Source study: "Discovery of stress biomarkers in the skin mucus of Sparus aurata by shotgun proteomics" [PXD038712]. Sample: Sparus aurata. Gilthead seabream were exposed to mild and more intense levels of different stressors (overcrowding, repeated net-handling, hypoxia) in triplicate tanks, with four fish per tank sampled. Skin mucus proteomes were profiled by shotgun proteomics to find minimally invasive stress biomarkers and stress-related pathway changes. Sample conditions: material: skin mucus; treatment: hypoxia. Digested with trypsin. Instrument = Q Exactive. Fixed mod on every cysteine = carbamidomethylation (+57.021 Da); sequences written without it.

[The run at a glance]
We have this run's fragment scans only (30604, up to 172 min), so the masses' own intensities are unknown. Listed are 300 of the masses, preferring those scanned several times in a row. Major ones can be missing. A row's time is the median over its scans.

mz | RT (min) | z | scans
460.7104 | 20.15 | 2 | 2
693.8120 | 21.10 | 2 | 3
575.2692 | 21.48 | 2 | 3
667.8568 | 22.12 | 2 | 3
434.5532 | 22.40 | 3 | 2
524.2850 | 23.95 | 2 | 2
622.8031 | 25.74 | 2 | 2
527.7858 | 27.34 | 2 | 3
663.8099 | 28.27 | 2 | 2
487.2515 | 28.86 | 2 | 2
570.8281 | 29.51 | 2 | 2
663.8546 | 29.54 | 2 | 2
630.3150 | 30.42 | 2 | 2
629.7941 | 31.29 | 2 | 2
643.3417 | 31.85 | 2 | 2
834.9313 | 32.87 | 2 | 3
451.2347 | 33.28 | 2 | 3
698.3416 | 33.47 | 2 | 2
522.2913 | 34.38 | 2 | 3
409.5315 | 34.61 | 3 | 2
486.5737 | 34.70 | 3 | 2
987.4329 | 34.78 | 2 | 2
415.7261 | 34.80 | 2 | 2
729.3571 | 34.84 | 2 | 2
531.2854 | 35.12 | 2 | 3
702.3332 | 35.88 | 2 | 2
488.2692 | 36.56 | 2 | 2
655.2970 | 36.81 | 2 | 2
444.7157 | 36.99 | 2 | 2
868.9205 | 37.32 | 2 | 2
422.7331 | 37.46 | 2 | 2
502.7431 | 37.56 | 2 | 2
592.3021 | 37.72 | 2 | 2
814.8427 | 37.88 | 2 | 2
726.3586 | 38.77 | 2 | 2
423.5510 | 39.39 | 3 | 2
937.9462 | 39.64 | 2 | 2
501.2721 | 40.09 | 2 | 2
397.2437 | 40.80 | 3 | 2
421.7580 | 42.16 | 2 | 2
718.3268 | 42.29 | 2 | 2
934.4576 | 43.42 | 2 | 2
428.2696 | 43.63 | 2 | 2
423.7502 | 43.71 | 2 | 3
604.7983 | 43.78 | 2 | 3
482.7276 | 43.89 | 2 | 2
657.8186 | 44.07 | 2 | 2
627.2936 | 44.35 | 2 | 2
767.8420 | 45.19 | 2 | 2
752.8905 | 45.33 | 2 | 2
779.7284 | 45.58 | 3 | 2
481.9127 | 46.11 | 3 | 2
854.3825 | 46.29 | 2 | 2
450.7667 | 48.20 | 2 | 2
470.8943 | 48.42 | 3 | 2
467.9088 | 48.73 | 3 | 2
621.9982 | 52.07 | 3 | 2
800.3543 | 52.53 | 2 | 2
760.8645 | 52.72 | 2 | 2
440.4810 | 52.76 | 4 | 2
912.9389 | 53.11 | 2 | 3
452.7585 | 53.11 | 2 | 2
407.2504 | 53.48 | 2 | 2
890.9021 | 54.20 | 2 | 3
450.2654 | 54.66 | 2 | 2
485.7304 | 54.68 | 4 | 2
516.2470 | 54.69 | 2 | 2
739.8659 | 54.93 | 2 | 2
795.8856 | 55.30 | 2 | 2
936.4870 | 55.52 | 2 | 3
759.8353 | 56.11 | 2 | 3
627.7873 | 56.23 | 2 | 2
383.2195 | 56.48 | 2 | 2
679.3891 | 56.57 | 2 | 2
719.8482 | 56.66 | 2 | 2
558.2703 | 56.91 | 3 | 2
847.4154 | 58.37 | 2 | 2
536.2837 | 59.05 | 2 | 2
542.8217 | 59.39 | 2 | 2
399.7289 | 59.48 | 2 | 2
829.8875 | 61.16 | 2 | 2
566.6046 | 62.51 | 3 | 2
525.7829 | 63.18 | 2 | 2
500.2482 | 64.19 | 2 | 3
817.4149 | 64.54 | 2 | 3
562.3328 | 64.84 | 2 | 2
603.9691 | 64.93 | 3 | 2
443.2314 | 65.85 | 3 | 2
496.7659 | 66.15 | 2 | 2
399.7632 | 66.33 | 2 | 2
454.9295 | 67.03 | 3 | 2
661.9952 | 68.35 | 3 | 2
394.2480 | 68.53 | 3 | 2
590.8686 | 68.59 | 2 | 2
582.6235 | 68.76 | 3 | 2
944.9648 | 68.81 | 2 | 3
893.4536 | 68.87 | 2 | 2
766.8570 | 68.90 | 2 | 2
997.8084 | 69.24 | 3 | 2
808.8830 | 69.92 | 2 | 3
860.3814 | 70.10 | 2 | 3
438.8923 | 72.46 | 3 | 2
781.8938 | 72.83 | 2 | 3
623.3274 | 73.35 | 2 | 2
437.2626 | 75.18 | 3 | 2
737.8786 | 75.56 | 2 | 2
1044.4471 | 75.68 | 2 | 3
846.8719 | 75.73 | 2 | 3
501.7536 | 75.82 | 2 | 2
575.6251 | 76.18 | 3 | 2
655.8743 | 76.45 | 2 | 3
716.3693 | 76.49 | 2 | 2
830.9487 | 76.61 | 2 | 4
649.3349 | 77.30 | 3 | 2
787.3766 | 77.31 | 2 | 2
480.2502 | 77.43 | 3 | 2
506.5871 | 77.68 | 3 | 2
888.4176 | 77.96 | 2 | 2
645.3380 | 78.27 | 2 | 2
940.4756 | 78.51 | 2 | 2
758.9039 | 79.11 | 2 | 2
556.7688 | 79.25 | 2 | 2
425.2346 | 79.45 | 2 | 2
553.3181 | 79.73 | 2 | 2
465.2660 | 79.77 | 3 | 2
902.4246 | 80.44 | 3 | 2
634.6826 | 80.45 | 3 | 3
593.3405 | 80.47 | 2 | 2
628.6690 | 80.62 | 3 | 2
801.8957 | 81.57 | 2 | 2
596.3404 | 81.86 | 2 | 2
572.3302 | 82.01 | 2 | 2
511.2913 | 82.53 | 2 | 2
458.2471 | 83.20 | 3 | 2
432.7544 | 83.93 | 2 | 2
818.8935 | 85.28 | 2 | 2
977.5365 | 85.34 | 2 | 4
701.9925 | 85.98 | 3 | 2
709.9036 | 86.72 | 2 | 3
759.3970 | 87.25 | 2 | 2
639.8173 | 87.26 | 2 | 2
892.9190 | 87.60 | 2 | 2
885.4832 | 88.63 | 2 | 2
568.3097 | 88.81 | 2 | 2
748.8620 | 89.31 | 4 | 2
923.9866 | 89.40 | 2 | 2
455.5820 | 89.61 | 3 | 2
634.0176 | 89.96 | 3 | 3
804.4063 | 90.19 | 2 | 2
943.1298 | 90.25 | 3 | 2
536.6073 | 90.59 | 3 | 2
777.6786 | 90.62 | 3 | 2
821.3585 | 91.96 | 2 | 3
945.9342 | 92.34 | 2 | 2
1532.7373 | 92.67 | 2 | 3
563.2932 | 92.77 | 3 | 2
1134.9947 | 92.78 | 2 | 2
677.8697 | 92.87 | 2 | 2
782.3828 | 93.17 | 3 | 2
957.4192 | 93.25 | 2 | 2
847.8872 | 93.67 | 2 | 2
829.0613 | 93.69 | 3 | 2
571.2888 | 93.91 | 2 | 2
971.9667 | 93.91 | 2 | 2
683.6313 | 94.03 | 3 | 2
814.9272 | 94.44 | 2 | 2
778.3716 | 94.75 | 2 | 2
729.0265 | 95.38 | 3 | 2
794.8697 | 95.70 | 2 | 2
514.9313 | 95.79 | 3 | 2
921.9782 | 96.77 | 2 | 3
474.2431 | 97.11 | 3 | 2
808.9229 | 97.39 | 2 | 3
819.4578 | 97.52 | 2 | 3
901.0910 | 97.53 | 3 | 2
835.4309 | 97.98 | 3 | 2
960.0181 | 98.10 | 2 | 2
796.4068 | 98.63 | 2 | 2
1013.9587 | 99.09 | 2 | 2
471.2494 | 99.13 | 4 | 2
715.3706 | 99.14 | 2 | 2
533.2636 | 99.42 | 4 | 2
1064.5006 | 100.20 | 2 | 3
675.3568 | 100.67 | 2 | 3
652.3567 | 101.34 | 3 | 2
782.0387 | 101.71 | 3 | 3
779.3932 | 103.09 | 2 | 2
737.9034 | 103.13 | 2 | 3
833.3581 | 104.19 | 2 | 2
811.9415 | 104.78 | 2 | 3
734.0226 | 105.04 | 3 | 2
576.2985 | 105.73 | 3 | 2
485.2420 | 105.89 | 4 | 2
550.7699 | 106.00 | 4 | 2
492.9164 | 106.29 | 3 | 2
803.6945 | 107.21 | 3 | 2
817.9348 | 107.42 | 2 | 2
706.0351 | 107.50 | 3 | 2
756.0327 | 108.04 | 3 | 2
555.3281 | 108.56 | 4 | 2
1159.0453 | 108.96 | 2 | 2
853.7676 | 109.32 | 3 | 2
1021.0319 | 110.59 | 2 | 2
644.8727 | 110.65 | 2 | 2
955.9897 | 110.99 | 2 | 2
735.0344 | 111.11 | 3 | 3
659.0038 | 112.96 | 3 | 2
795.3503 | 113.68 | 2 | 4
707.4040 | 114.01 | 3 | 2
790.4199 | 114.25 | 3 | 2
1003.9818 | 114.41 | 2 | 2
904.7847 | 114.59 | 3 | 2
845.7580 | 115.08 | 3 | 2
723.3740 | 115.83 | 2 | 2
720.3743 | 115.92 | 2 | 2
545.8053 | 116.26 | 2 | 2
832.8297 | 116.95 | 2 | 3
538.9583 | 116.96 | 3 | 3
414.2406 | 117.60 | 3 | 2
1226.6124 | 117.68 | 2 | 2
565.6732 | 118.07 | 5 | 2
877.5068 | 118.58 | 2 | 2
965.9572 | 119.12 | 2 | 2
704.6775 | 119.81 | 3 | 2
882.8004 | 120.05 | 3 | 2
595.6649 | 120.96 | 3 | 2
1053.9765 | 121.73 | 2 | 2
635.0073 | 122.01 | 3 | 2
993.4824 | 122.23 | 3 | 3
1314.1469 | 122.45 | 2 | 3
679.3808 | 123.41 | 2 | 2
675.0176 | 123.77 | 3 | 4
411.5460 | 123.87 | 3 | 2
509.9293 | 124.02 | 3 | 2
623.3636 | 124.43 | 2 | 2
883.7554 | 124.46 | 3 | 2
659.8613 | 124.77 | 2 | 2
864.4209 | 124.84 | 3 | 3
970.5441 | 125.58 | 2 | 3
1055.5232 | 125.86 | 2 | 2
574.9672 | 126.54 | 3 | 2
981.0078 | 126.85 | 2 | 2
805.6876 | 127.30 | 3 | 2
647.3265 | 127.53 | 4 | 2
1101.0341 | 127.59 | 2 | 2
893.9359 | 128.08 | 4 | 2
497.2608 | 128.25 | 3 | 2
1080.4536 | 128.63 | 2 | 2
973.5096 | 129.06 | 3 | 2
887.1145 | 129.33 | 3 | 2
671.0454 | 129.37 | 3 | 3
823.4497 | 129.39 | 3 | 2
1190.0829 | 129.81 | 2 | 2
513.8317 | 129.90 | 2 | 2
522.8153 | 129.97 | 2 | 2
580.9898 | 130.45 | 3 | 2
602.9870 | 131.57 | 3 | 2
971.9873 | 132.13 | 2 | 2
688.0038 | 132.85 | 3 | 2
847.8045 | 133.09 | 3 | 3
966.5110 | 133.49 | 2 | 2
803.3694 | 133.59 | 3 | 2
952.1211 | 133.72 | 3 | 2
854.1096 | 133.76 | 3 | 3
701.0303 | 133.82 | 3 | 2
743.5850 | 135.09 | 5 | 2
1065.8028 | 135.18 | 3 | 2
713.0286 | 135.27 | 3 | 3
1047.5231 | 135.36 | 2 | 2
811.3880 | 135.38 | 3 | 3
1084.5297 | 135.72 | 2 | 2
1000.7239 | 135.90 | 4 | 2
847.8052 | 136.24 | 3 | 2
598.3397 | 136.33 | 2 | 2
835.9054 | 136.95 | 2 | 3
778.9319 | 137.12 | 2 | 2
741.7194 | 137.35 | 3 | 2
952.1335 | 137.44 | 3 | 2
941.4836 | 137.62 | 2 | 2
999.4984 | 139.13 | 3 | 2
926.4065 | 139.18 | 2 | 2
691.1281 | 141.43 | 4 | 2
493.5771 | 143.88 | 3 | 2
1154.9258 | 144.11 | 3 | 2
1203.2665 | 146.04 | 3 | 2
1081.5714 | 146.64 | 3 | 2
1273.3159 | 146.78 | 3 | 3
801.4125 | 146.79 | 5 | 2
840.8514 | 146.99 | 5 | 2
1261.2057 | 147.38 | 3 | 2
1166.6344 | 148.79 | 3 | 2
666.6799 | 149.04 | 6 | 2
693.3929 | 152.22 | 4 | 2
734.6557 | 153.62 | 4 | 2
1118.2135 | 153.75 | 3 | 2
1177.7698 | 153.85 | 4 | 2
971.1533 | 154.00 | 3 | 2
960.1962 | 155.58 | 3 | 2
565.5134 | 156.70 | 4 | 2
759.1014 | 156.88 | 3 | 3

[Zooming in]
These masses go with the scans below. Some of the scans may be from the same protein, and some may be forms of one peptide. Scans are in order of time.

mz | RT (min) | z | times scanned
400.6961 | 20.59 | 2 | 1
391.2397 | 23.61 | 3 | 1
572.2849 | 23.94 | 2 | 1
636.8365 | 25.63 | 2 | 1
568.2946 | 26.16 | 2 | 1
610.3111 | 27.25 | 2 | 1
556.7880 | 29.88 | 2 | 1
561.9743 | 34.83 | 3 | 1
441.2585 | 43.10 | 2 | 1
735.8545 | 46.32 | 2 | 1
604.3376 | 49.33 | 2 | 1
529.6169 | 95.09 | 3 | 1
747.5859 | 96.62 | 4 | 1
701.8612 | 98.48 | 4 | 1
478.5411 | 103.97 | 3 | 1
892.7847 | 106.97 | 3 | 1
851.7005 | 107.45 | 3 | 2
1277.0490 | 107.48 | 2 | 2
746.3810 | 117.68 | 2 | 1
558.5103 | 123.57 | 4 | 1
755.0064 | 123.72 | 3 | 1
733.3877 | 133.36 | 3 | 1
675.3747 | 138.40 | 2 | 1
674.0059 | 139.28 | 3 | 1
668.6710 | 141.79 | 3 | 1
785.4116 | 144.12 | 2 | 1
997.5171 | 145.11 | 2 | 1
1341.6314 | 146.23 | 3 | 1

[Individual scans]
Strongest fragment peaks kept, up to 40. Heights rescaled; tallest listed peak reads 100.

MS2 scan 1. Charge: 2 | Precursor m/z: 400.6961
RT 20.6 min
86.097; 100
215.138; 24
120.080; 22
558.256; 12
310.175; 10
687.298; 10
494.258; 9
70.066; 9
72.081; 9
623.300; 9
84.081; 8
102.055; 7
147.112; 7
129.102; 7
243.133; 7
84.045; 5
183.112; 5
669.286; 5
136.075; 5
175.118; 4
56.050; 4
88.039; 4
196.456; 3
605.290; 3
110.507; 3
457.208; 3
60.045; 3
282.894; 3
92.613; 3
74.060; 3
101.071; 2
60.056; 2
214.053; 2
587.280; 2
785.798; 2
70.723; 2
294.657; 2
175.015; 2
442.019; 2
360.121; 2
Likeliest peptide: not identified

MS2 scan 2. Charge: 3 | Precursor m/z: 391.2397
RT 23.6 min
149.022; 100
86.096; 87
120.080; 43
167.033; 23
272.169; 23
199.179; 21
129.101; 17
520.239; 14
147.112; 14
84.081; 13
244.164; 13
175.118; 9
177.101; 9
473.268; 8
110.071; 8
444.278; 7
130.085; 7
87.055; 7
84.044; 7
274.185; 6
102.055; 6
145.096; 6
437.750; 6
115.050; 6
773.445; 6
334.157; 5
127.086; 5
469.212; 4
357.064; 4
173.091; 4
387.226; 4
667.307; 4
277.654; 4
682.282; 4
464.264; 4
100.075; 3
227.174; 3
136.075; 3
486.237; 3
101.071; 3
Likeliest peptide: LIATSNKPTVK
Conf.: 99%
Other contenders: -
Peaks accounted for: Imm-L/I 86.10, a2+ 199.18, y1-H2O+ 129.10, y1+ 147.11, Imm-K-NH3 84.08, y9++ 473.27, y4+ 444.28, y1-NH3+ 130.09, Imm-N 87.06, y8++ 437.75, y7+ 773.45, y7++ 387.23, y9-H2O++ 464.26, b2+ 227.17

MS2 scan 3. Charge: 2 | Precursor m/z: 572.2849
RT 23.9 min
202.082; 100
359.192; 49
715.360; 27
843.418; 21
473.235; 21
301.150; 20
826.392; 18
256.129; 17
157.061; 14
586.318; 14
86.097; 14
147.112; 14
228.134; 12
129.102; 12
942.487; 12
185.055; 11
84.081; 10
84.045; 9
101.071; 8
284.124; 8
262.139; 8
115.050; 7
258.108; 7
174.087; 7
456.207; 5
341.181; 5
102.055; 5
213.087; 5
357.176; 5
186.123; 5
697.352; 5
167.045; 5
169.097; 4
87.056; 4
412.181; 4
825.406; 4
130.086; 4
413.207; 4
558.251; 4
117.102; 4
Likeliest peptide: SNVQEINPDK
Conf.: 99%
Other contenders: -
Peaks accounted for: b2+ 202.08, y3+ 359.19, y6+ 715.36, y7+ 843.42, y4+ 473.24, b3+ 301.15, y7-NH3+ 826.39, y5+ 586.32, Imm-L/I 86.10, y1+ 147.11, int. VQ 228.13, y1-H2O+ 129.10, y8+ 942.49, b2-NH3+ 185.06, Imm-K-NH3 84.08, Imm-E-H2O 84.05, Imm-Q 101.07, b3-NH3+ 284.12, y2+ 262.14, int. QE 258.11, a2+ 174.09, y4-NH3+ 456.21, y3-H2O+ 341.18, Imm-E 102.06, int. PD 213.09, int. VQE 357.18, y6-H2O+ 697.35, Imm-N 87.06, b4-NH3+ 412.18, y7-H2O+ 825.41, y1-NH3+ 130.09, y7-H2O++ 413.21, b5+ 558.25

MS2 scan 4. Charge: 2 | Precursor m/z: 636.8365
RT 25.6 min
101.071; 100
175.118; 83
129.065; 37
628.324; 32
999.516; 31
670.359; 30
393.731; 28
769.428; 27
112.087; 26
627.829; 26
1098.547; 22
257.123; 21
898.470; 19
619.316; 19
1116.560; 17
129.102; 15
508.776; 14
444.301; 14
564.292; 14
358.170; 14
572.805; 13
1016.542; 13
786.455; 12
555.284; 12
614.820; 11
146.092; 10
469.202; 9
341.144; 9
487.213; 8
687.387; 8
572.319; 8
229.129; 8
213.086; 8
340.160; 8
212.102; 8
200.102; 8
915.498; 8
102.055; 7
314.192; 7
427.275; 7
Likeliest peptide: GAQTEVNELRR
Conf.: 99%
Other contenders: -
Peaks accounted for: a2+ 101.07, y1+ 175.12, b2+ 129.07, parent-NH3++ 628.32, y8-NH3+ 999.52, y5-NH3+ 670.36, y6++ 393.73, y6-NH3+ 769.43, Imm-R-NH3 112.09, parent-H2O++ 627.83, b10+ 1098.55, b3+ 257.12, y7-NH3+ 898.47, y8++ 508.78, y3+ 444.30, y9-NH3++ 564.29, b4+ 358.17, y9++ 572.81, y8+ 1016.54, y6+ 786.46, b5-H2O+ 469.20, b4-NH3+ 341.14, b5+ 487.21, y5+ 687.39, a3+ 229.13, b4-H2O+ 340.16, int. AQ 200.10, y7+ 915.50, Imm-E 102.06, y2-NH3+ 314.19, y3-NH3+ 427.28

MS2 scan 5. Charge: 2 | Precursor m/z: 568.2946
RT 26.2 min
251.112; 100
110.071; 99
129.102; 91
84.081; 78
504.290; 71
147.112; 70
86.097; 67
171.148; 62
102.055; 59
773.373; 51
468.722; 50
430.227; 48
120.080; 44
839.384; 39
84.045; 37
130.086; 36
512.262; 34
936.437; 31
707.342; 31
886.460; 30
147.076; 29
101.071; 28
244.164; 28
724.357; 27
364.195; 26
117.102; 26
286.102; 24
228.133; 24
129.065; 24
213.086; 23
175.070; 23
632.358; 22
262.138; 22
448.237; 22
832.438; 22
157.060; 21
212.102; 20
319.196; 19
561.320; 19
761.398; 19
Likeliest peptide: VVPDGQYTGAK with an M+1 precursor
Conf.: 90%
Other contenders: -
Peaks accounted for: y1-H2O+ 129.10, Imm-K-NH3 84.08, y1+ 147.11, a2+ 171.15, y9++ 468.72, y8+ 839.38, Imm-Q-NH3 84.05, y1-NH3+ 130.09, y9+ 936.44, Imm-Q 101.07, y7+ 724.36

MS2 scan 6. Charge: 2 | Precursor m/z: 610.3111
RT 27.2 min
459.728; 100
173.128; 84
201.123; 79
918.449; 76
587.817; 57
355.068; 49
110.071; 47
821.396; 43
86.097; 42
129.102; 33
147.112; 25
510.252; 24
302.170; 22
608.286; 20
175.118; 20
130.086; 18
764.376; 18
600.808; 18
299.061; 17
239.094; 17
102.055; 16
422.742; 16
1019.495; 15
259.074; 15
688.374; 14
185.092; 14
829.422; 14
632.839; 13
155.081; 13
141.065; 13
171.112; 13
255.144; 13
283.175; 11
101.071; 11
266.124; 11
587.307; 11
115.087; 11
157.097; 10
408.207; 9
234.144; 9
Likeliest peptide: SITPGGVAESSSK
Conf.: 99%
Other contenders: -
Peaks accounted for: y10++ 459.73, a2+ 173.13, b2+ 201.12, y10+ 918.45, y9+ 821.40, Imm-L/I 86.10, y1-H2O+ 129.10, y1+ 147.11, y11++ 510.25, b3+ 302.17, y6+ 608.29, y1-NH3+ 130.09, y8+ 764.38, Imm-E 102.06, y11+ 1019.50, int. PG 155.08, int. VA 171.11, int. GV 157.10, y4+ 408.21, y2+ 234.14

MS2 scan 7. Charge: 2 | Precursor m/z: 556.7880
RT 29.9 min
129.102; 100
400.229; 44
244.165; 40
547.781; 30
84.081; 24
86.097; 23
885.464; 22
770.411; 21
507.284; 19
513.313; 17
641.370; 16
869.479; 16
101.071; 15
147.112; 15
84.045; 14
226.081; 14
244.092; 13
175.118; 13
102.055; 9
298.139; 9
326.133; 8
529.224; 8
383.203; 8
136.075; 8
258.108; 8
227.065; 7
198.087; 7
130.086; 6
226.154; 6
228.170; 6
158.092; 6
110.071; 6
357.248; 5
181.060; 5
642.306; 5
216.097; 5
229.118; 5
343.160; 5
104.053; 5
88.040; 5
Likeliest peptide: QDVEQLPQR
Conf.: 99%
Other contenders: -
Peaks accounted for: y3+ 400.23, parent-H2O++ 547.78, Imm-L/I 86.10, y6+ 770.41, y4+ 513.31, y5+ 641.37, y7+ 869.48, a1+ 101.07, Imm-E-H2O 84.05, b2-H2O+ 226.08, b2+ 244.09, y1+ 175.12, Imm-E 102.06, b3-NH3+ 326.13, y3-NH3+ 383.20, int. EQ 258.11, b2-NH3+ 227.07, y1-NH3+ 158.09, a2+ 216.10, int. VE 229.12, b3+ 343.16, Imm-D 88.04

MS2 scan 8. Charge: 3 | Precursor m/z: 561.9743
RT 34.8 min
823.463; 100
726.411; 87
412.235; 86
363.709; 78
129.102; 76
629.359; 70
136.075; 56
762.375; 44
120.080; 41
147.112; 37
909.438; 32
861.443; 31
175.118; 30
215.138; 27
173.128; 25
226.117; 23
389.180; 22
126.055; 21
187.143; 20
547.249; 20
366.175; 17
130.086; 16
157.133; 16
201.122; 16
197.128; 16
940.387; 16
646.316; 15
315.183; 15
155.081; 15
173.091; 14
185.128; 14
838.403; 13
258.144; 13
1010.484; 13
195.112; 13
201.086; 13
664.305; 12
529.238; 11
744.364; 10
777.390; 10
Likeliest peptide: SKPGAYSAVPPPASVQK
Conf.: 90%
Other contenders: -
Peaks accounted for: y8+ 823.46, y7+ 726.41, y8++ 412.24, y7++ 363.71, y1-H2O+ 129.10, y6+ 629.36, Imm-Y 136.08, b8+ 762.38, y1+ 147.11, b9+ 861.44, int. PGA 226.12, int. PGAY 389.18, int. PGAYSA 547.25, y1-NH3+ 130.09, int. VP 197.13, y6++ 315.18, int. PG 155.08, y2-NH3+ 258.14, int. PP 195.11, b8-H2O+ 744.36

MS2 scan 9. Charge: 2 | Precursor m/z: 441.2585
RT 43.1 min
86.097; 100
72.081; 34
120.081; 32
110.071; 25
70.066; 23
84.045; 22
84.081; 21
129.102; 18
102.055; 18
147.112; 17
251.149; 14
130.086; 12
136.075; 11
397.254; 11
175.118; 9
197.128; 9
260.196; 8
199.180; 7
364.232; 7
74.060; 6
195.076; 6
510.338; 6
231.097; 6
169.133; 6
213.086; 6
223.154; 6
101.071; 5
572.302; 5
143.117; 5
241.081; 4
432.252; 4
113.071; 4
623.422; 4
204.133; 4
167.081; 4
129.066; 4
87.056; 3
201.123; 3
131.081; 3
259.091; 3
Likeliest peptide: EELIHLK
Conf.: 65%
Other contenders: EELLHIK, probability 30%
These differ only by I and L, which have the same mass.
Peaks accounted for (top candidate): Imm-L/I 86.10, Imm-H 110.07, Imm-E-H2O 84.05, Imm-K-NH3 84.08, y1-H2O+ 129.10, a1+ 102.06, y1+ 147.11, int. IH 251.15, y1-NH3+ 130.09, y3+ 397.25, y2+ 260.20, int. LIH 364.23, y4+ 510.34, a2+ 231.10, int. IH-CO 223.15, b2-H2O+ 241.08, parent-H2O++ 432.25, y5+ 623.42, b2+ 259.09

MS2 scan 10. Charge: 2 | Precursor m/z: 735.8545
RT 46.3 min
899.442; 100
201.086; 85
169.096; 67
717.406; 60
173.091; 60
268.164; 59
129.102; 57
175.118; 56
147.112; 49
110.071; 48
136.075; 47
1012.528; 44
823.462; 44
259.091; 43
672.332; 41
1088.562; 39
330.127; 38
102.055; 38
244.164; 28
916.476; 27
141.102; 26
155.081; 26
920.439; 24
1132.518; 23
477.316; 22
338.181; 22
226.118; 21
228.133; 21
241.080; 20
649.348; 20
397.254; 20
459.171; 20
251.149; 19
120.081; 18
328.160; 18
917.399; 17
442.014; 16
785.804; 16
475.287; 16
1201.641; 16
Likeliest peptide: AEEELYSSSSQLK
Conf.: 99%
Other contenders: -
Peaks accounted for: y8+ 899.44, b2+ 201.09, a2+ 173.09, y1-H2O+ 129.10, y1+ 147.11, Imm-Y 136.08, y9+ 1012.53, b3+ 330.13, Imm-E 102.06, y6+ 649.35, b4+ 459.17, y4+ 475.29

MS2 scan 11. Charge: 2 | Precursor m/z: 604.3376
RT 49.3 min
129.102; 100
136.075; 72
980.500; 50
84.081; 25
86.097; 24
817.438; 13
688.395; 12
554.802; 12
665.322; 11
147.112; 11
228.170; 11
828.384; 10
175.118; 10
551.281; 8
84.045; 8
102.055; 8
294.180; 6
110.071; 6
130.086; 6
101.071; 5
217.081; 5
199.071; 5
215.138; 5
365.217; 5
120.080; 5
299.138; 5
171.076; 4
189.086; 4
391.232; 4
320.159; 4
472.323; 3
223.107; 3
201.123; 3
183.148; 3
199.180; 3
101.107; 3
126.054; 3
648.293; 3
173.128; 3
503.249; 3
Likeliest peptide: VKYESELAIR
Conf.: 99%
Other contenders: -
Peaks accounted for: Imm-Y 136.08, y8+ 980.50, Imm-K-NH3 84.08, Imm-L/I 86.10, y7+ 817.44, y6+ 688.40, y9++ 554.80, b2+ 228.17, y1+ 175.12, Imm-E-H2O 84.05, Imm-E 102.06, int. ES 217.08, int. ES-H2O 199.07, int. ES-CO 189.09, b3+ 391.23, y4+ 472.32, Imm-K 101.11, b4-NH3+ 503.25

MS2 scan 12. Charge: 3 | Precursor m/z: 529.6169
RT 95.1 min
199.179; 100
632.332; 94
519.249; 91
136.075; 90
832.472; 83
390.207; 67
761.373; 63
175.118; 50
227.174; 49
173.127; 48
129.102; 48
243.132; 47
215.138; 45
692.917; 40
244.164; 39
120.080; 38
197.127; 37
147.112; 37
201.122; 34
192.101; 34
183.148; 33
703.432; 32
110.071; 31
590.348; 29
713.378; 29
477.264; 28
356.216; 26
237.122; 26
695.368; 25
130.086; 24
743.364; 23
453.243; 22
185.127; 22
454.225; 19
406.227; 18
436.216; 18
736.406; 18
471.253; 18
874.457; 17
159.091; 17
Likeliest peptide: QIQTLEIELESQR
Conf.: 99%
Other contenders: -
Peaks accounted for: y5+ 632.33, y4+ 519.25, y3+ 390.21, y6+ 761.37, y1+ 175.12, b6+ 713.38, int. LEI 356.22, b6-H2O+ 695.37, y6-H2O+ 743.36, b4-H2O+ 453.24, b4-NH3+ 454.23, b4+ 471.25, y7+ 874.46

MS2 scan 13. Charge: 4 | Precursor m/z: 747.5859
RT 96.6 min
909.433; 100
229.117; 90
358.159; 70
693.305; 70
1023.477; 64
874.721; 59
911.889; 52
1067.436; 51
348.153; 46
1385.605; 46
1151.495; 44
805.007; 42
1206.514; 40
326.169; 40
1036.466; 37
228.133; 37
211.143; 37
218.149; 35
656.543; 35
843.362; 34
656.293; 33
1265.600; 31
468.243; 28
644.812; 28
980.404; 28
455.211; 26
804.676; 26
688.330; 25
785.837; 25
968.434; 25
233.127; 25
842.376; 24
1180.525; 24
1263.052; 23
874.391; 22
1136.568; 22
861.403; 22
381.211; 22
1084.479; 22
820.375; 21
Likeliest peptide: TTYPIDETMIHN(deam)GQPHDSNFGYSYAK
Conf.: 98%
Other contenders: -
Peaks accounted for: int. ID 229.12, int. IDE 358.16, y12++ 693.31, y23+++ 874.72, y16++ 911.89, b3-H2O+ 348.15, y12+ 1385.61, y10+ 1151.50, y21+++ isotope 805.01, y21++ 1206.51, int. PID 326.17, y9+ 1036.47, int. PI 211.14, y2+ 218.15, y23++++ isotope 656.54, y15++ 843.36, y23++++ 656.29, y4+ 468.24, int. PIDE 455.21, y21+++ 804.68, y6+ 688.33, y14++ 785.84, y17++ 968.43, y22+++ 842.38, y22++ 1263.05, y3+ 381.21, y19++ 1084.48, b7+ 820.38

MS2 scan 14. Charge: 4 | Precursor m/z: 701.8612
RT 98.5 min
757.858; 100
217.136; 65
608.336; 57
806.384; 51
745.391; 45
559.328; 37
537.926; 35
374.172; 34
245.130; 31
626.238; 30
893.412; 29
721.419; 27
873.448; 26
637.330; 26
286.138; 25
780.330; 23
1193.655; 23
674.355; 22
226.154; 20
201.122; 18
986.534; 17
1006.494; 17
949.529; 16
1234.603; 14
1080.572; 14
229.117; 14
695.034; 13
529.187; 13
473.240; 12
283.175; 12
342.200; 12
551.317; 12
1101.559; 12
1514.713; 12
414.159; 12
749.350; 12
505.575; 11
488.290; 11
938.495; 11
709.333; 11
Likeliest peptide: MLEVLGPKPDLPPGGSDDLQADAANRK
Conf.: 99%
Other contenders: -
Peaks accounted for: y15++ 757.86, a2+ 217.14, y16++ 806.38, y7+ 745.39, y5+ 559.33, y16+++ 537.93, b3+ 374.17, b2+ 245.13, y8+ 873.45, b11+ 1193.66, y6+ 674.36, int. PK 226.15, int. EV-CO 201.12, y9+ 986.53, b10+ 1080.57, int. EV 229.12, int. PGGSDD 529.19, b4+ 473.24, int. GPK 283.18, int. LEV 342.20, int. PKPDL 551.32, y10+ 1101.56, y15+ 1514.71, int. PGGSD 414.16, y15-NH3++ 749.35, y15+++ 505.58, y4+ 488.29, y14++ 709.33

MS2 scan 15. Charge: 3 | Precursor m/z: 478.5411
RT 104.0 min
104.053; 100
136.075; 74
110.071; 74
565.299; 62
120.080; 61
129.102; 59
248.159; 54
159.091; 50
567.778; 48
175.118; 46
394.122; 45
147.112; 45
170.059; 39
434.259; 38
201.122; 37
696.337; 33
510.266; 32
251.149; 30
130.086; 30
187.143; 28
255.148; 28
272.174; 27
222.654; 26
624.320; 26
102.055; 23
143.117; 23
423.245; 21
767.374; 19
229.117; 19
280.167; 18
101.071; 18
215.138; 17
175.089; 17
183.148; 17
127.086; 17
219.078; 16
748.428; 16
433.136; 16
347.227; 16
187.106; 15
Likeliest peptide: YDDMAAAMMSVTK
Conf.: 99%
Other contenders: -
Peaks accounted for: Imm-M 104.05, Imm-Y 136.08, y5+ 565.30, y1-H2O+ 129.10, y2+ 248.16, b3+ 394.12, y1+ 147.11, y4+ 434.26, y6+ 696.34, y1-NH3+ 130.09, y7+ 767.37, int. DDMA 433.14, y3+ 347.23

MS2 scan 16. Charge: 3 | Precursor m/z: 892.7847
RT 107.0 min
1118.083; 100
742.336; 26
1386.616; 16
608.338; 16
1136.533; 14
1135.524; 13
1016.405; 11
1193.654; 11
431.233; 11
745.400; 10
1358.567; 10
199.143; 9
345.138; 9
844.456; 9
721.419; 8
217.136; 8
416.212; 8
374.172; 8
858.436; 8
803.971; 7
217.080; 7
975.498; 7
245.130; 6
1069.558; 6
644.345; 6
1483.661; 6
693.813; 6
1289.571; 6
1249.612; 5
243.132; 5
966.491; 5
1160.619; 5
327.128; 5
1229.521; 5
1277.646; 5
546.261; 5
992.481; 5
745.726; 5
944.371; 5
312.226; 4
Against scan 14, this peptide measures about 128.08 Da lighter. Recurring here: scan 14's b2+, b3+ and b11+. Shifted by that mass, divided by the ion's charge: scan 14's y5+ to 431.23 (y4+ here), y6+ to 546.26 (y5+ here), y9+ to 858.44 (y8+ here), y15+ to 1386.62 (y14+ here), y15++ to 693.81 (y14++ here).
Likeliest peptide: MLEVLGPKPDLPPGGSDDLQADAANR
Conf.: 90%
Other contenders: -
Peaks accounted for: y15++ 742.34, y14+ 1386.62, b11+ 1193.65, y4+ 431.23, a2+ 217.14, b3+ 374.17, y8+ 858.44, b2+ 245.13, y15+ 1483.66, y14++ 693.81, y13+ 1289.57, b19++ 966.49, y5+ 546.26

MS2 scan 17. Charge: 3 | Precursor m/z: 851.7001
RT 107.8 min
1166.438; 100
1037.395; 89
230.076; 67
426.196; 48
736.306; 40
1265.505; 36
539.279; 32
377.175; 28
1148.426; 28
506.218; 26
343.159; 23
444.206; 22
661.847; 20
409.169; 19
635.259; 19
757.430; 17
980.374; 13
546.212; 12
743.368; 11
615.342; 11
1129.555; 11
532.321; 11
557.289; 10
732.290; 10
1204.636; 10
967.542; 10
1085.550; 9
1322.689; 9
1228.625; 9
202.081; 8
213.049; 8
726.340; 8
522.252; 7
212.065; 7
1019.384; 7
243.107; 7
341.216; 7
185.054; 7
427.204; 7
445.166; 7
Likeliest peptide: DNLTLWTSDNQVEGEDTEESRD
Conf.: 99%
Other contenders: -
Peaks accounted for: y10+ 1166.44, y9+ 1037.40, b2+ 230.08, b4-H2O+ 426.20, y6+ 736.31, y11+ 1265.51, b5-H2O+ 539.28, y3+ 377.18, y10-H2O+ 1148.43, y4+ 506.22, b3+ 343.16, b4+ 444.21, y5+ 635.26, y8+ 980.37, b6+ 743.37, b5+ 557.29, a2+ 202.08, b2-NH3+ 213.05, b6-NH3+ 726.34, b2-H2O+ 212.07, y9-H2O+ 1019.38, int. NQ 243.11, int. SDNQ 445.17

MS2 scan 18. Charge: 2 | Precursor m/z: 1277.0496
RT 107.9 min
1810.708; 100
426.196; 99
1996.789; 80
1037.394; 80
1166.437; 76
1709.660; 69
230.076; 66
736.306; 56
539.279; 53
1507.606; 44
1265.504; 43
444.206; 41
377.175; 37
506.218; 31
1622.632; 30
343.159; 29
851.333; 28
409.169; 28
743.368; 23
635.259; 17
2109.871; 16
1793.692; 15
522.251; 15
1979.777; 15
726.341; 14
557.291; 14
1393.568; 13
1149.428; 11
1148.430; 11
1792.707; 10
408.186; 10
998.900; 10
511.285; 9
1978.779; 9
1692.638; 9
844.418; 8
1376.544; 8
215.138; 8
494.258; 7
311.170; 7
The same neutral mass as scan 17, in a different charge state and at about the same time. Shared peaks include that scan's b6+, y3+, y4+, y5+, y6+, y9+, y10+ and y11+.
Likeliest peptide: DNLTLWTSDNQVEGEDTEESRD
Conf.: 99%
Other contenders: -
Peaks accounted for: y16+ 1810.71, b4-H2O+ 426.20, y17+ 1996.79, y9+ 1037.39, y10+ 1166.44, y15+ 1709.66, b2+ 230.08, y6+ 736.31, b5-H2O+ 539.28, y13+ 1507.61, y11+ 1265.50, b4+ 444.21, y3+ 377.18, y4+ 506.22, y14+ 1622.63, b3+ 343.16, y7+ 851.33, b6+ 743.37, y5+ 635.26, y18+ 2109.87, y16-NH3+ 1793.69, y17-NH3+ 1979.78, b6-NH3+ 726.34, b5+ 557.29, y12+ 1393.57, y10-H2O+ isotope 1149.43, y10-H2O+ 1148.43, y16-H2O+ 1792.71, y17++ 998.90, y17-H2O+ 1978.78, y15-NH3+ 1692.64, b7+ 844.42, y12-NH3+ 1376.54, int. LT 215.14

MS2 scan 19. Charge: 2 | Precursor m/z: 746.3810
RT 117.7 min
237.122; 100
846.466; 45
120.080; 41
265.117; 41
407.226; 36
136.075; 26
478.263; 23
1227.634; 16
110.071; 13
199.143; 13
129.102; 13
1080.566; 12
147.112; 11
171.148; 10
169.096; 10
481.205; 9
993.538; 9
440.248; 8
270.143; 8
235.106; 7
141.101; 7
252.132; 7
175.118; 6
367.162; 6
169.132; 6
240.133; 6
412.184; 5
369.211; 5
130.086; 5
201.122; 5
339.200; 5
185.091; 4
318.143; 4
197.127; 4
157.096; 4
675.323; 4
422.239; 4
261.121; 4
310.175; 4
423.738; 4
Likeliest peptide: TYFSFPATVAPYK
Conf.: 99%
Other contenders: -
Peaks accounted for: a2+ 237.12, y8+ 846.47, Imm-F 120.08, b2+ 265.12, y3+ 407.23, Imm-Y 136.08, y4+ 478.26, y11+ 1227.63, y1-H2O+ 129.10, y10+ 1080.57, y1+ 147.11, int. PA 169.10, b4-H2O+ 481.21, y9+ 993.54, int. PATVA 440.25, int. PAT 270.14, int. FS 235.11, int. PA-CO 141.10, int. PAT-H2O 252.13, b3+ 412.18, int. PATV 369.21, y1-NH3+ 130.09, int. TV 201.12, int. PY 261.12, y2+ 310.18, y8++ 423.74

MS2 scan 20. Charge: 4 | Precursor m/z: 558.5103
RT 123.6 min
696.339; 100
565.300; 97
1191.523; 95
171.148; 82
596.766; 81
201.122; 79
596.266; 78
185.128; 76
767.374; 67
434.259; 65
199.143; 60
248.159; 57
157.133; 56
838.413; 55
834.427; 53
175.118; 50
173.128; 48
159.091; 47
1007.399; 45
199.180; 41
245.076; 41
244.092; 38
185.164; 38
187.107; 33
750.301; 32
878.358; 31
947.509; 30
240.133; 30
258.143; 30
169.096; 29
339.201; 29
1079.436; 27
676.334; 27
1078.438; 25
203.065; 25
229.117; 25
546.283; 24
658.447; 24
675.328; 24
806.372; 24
Against scan 15, the neutral mass is about 797.41 Da heavier. The peaks in common include that scan's y2+, y4+, y5+, y6+ and y7+. Shifted by that mass: that scan's b3+ to 1191.52 (b10+ here).
Likeliest peptide: LAEQAERYDDMAAAMMSVTK
Conf.: 90%
Other contenders: -
Peaks accounted for: y6+ 696.34, y5+ 565.30, b10+ 1191.52, b10++ isotope 596.77, b10++ 596.27, b2+ 185.13, y7+ 767.37, y4+ 434.26, y2+ 248.16, a2+ 157.13, y8+ 838.41

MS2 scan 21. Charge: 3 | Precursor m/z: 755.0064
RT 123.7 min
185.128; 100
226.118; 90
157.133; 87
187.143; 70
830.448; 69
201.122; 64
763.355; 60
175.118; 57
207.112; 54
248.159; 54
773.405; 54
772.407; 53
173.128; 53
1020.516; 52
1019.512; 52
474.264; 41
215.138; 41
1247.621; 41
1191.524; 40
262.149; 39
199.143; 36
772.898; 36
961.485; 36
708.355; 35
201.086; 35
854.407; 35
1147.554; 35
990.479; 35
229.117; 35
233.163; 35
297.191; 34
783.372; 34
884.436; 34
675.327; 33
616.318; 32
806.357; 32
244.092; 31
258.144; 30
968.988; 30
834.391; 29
Against scan 20, the neutral mass is about 31.99 Da heavier. Recurring here: that scan's b2+, b10+ and y2+.
Likeliest peptide: LAEQAERYDDM(ox)AAAMM(ox)SVTK
Conf.: 50%
Other contenders: LAEQAERYDDM(ox)AAAM(ox)MSVTK, probability 40%
These differ only in where the modification sits.
Peaks accounted for (top candidate): b2+ 185.13, a2+ 157.13, y2+ 248.16, b10+ 1191.52, y8+ 854.41, y7+ 783.37

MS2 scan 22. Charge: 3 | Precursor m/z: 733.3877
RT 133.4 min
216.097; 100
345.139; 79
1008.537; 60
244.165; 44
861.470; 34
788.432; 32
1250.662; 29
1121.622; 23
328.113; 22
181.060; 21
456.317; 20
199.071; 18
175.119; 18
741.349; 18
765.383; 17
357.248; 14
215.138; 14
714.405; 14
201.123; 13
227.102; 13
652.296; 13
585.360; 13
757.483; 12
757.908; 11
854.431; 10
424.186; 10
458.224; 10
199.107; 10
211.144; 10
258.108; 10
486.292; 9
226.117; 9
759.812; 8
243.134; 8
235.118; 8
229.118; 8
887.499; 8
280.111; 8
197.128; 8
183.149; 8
Likeliest peptide: SRDDGPIITEDELTSLPLVK
Conf.: 60%
Other contenders: -
Peaks accounted for: y4+ 456.32, b7+ 741.35, y7+ 757.48, b8+ 854.43

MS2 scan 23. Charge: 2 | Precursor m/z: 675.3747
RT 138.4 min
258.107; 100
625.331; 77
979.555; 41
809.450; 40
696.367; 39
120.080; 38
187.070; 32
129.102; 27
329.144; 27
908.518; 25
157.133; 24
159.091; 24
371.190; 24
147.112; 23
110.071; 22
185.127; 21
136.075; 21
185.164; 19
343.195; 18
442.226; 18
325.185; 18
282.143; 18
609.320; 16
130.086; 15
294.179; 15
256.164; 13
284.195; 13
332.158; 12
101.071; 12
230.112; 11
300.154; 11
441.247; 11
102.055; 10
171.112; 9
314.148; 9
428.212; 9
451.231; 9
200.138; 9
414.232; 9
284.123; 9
Likeliest peptide: no reliable match

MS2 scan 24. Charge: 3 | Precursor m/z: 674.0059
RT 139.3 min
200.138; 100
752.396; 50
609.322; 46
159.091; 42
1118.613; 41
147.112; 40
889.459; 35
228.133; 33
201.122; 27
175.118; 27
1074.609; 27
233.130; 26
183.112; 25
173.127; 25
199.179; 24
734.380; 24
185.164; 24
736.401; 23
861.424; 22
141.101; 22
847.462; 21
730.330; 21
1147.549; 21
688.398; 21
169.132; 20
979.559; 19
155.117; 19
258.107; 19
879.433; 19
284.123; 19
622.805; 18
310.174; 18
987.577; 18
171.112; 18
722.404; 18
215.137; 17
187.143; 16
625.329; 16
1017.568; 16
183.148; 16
Likeliest peptide: EPAHLMSLFGGQPM(ox)VVYK
Conf.: 60%
Other contenders: -
Peaks accounted for: y6+ 752.40, y1+ 147.11, b8-H2O+ 861.42, b8+ 879.43, y2+ 310.17

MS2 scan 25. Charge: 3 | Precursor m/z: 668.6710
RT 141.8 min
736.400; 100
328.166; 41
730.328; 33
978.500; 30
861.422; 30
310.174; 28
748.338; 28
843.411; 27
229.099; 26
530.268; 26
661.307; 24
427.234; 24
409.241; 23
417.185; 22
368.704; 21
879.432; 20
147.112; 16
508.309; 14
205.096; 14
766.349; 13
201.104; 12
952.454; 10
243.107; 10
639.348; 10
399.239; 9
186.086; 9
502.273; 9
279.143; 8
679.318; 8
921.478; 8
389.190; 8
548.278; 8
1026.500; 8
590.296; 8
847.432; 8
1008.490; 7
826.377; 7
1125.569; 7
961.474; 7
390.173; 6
Likeliest peptide: EPAHLMSLFGGQPMVVYK
Conf.: 99%
Other contenders: -
Peaks accounted for: y6+ 736.40, int. PMV 328.17, y9+ 978.50, b8-H2O+ 861.42, y2+ 310.17, b7-H2O+ 748.34, int. PM 229.10, b5-H2O+ 530.27, b6-H2O+ 661.31, int. PMVV 427.23, y3+ 409.24, b4-H2O+ 417.19, y6++ 368.70, b8+ 879.43, y1+ 147.11, y4+ 508.31, int. FG 205.10, b7+ 766.35, int. PM-CO 201.10, int. GGQ 243.11, y5+ 639.35, int. GQ 186.09, b6+ 679.32, y8+ 921.48, b5+ 548.28, b9+ 1026.50, int. PMVVY 590.30, y7-NH3+ 847.43, b9-H2O+ 1008.49, y10+ 1125.57, y9-NH3+ 961.47, int. FGGQ 390.17

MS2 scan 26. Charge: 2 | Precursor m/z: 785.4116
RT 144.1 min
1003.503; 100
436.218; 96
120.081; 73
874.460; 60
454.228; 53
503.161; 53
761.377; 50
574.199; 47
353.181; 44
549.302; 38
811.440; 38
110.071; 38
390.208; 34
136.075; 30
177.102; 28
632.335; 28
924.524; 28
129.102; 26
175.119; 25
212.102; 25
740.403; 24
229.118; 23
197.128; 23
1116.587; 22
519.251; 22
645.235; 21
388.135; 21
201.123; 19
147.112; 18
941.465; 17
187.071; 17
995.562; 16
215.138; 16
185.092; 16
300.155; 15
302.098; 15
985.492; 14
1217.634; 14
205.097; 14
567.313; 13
Compared with scan 12, this peptide measures about 17.02 Da lighter. Shared peaks include scan 12's y1+, y3+, y4+, y5+, y6+ and y7+. Shifted by that mass: scan 12's b4+ to 454.23.
Likeliest peptide: (pyro)-QIQTLEIELESQR
Conf.: 99%
Other contenders: -
Peaks accounted for: y8+ 1003.50, b4-H2O+ 436.22, y7+ 874.46, b4+ 454.23, y6+ 761.38, b3+ 353.18, b5-H2O+ 549.30, y3+ 390.21, y5+ 632.34, y1+ 175.12, a2+ 197.13, y9+ 1116.59, y4+ 519.25, int. TL 215.14, y8-H2O+ 985.49, y10+ 1217.63, b5+ 567.31

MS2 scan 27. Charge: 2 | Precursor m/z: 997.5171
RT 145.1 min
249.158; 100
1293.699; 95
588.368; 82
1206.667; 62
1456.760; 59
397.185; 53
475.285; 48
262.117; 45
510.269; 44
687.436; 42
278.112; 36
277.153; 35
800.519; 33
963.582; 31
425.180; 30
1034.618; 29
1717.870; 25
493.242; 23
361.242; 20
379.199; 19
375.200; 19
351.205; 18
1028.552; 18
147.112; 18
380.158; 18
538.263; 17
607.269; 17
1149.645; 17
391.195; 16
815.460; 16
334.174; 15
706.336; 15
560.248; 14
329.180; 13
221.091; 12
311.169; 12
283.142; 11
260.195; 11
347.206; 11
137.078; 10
Likeliest peptide: LYGGFYSGDAYLVLNTIK
Conf.: 99%
Other contenders: -
Peaks accounted for: a2+ 249.16, y12+ 1293.70, y5+ 588.37, y11+ 1206.67, y13+ 1456.76, y4+ 475.29, int. GGF 262.12, a5+ 510.27, y6+ 687.44, int. YGG 278.11, b2+ 277.15, y7+ 800.52, y8+ 963.58, int. YGGF 425.18, y9+ 1034.62, y16+ 1717.87, y3+ 361.24, y1+ 147.11, b5+ 538.26, y10+ 1149.65, b4+ 391.20, b3+ 334.17, int. LNT 329.18, int. YG 221.09, int. LNT-H2O 311.17, y2+ 260.20

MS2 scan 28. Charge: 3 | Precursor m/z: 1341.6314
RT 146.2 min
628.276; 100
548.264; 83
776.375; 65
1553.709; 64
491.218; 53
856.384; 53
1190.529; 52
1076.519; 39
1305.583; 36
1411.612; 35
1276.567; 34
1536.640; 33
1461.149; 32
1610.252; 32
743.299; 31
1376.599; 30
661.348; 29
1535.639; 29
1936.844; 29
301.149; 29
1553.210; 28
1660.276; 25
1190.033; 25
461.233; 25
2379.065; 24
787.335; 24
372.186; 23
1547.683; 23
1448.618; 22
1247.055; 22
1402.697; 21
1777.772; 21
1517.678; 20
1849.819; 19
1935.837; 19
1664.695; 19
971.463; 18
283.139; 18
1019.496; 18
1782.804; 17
Likeliest peptide: VSNASGGMTIALVAEENPFAQSALESGDCFILDHGSDGR
Conf.: 90%
Other contenders: -
Peaks accounted for: y6+ 628.28, y29++ isotope 1553.71, y5+ 491.22, y8+ 856.38, y22++ isotope 1190.53, y26++ 1411.61, y11+ 1276.57, y14+ isotope 1536.64, y27++ 1461.15, y7+ 743.30, y14+ 1535.64, y18+ isotope 1936.84, b3+ 301.15, y29++ 1553.21, y31++ 1660.28, y22++ 1190.03, y22+ 2379.07, b9-H2O+ 787.34, b4+ 372.19, y13+ 1448.62, y23++ 1247.06, y16+ 1777.77, y28++ 1517.68, y18+ 1935.84, y15+ 1664.70, b11-H2O+ 971.46, b3-H2O+ 283.14, y34++ 1782.80

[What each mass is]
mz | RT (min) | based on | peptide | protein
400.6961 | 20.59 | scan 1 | not assigned | -
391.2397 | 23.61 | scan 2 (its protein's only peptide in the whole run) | LIATSNKPTVK | KCTD10 (rests on one peptide)
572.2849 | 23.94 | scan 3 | SNVQEINPDK | SQOR
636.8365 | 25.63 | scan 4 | GAQTEVNELRR | Keratin 18a, tandem duplicate 1 (A0A671U6B7) (or a close relative)
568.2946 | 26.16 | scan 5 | VVPDGQYTGAK with an M+1 precursor | PTPN13
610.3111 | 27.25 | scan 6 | SITPGGVAESSSK | PTPN13
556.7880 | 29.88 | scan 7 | QDVEQLPQR | NADPH oxidase activator 1 (A0A671WS66)
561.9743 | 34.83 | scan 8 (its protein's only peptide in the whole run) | SKPGAYSAVPPPASVQK | nolc1 (rests on one peptide)
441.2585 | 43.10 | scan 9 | EELIHLK (I or L uncertain) | Keratin 18a, tandem duplicate 1 (A0A671U6B7) (or a close relative)
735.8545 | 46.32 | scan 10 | AEEELYSSSSQLK | plcg2
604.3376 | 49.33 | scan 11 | VKYESELAIR | Keratin 18a, tandem duplicate 1 (A0A671U6B7) (or a close relative)
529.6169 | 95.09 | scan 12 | QIQTLEIELESQR | Keratin 18a, tandem duplicate 1 (A0A671U6B7) (or a close relative)
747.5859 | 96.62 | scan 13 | TTYPIDETMIHN(deam)GQPHDSNFGYSYAK | GFUS
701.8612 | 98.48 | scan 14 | MLEVLGPKPDLPPGGSDDLQADAANRK | GSN
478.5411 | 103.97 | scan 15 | YDDMAAAMMSVTK | Tyrosine 3-monooxygenase/tryptophan 5-monooxygenase activation protein, beta polypeptide like (A0A671V5M6)
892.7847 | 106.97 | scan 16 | MLEVLGPKPDLPPGGSDDLQADAANR | GSN
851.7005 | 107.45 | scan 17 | DNLTLWTSDNQVEGEDTEESRD | Tyrosine 3-monooxygenase/tryptophan 5-monooxygenase activation protein, beta polypeptide like (A0A671V5M6)
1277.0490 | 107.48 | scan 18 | DNLTLWTSDNQVEGEDTEESRD | Tyrosine 3-monooxygenase/tryptophan 5-monooxygenase activation protein, beta polypeptide like (A0A671V5M6)
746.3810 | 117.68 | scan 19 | TYFSFPATVAPYK | GARS1
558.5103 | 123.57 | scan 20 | LAEQAERYDDMAAAMMSVTK | Tyrosine 3-monooxygenase/tryptophan 5-monooxygenase activation protein, beta polypeptide like (A0A671V5M6)
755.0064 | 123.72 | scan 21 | LAEQAERYDDM(ox)AAAMM(ox)SVTK (site uncertain) | Tyrosine 3-monooxygenase/tryptophan 5-monooxygenase activation protein, beta polypeptide like (A0A671V5M6)
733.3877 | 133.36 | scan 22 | SRDDGPIITEDELTSLPLVK (uncertain) | PTPN13, if the peptide is right
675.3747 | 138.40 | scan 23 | not assigned | -
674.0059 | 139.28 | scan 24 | EPAHLMSLFGGQPM(ox)VVYK (uncertain) | GSN, if the peptide is right
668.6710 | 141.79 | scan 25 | EPAHLMSLFGGQPMVVYK | GSN
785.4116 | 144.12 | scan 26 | (pyro)-QIQTLEIELESQR | Keratin 18a, tandem duplicate 1 (A0A671U6B7) (or a close relative)
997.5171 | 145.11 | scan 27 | LYGGFYSGDAYLVLNTIK | GSN
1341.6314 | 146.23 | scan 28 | VSNASGGMTIALVAEENPFAQSALESGDCFILDHGSDGR | GSN

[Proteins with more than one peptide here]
- Scans 4, 9, 11, 12 and 26: 4 peptides of Keratin 18a, tandem duplicate 1 (LOC115585319, A0A671U6B7). These scans cover residues 167-176, 209-215 and 292-315 of its 427 residues.
- Scans 5 and 6: 2 peptides of Protein tyrosine phosphatase non-receptor type 13 (PTPN13, A0A671VDI0). These scans cover residues 2035-2047 and 2243-2253 of its 2536 residues. Scan 22 may belong here too.
- Scans 14, 16, 25, 27 and 28: 5 peptides of Gelsolin (GSN, A0A671YZN2). These scans cover residues 74-91, 259-285, 292-330 and 520-537 of its 770 residues. Scan 24 may belong here too.
- Scans 15, 17, 18, 20 and 21: 3 peptides of Tyrosine 3-monooxygenase/tryptophan 5-monooxygenase activation protein, beta polypeptide like (LOC115567184, A0A671V5M6). These scans cover residues 15-34 and 227-248 of its 248 residues.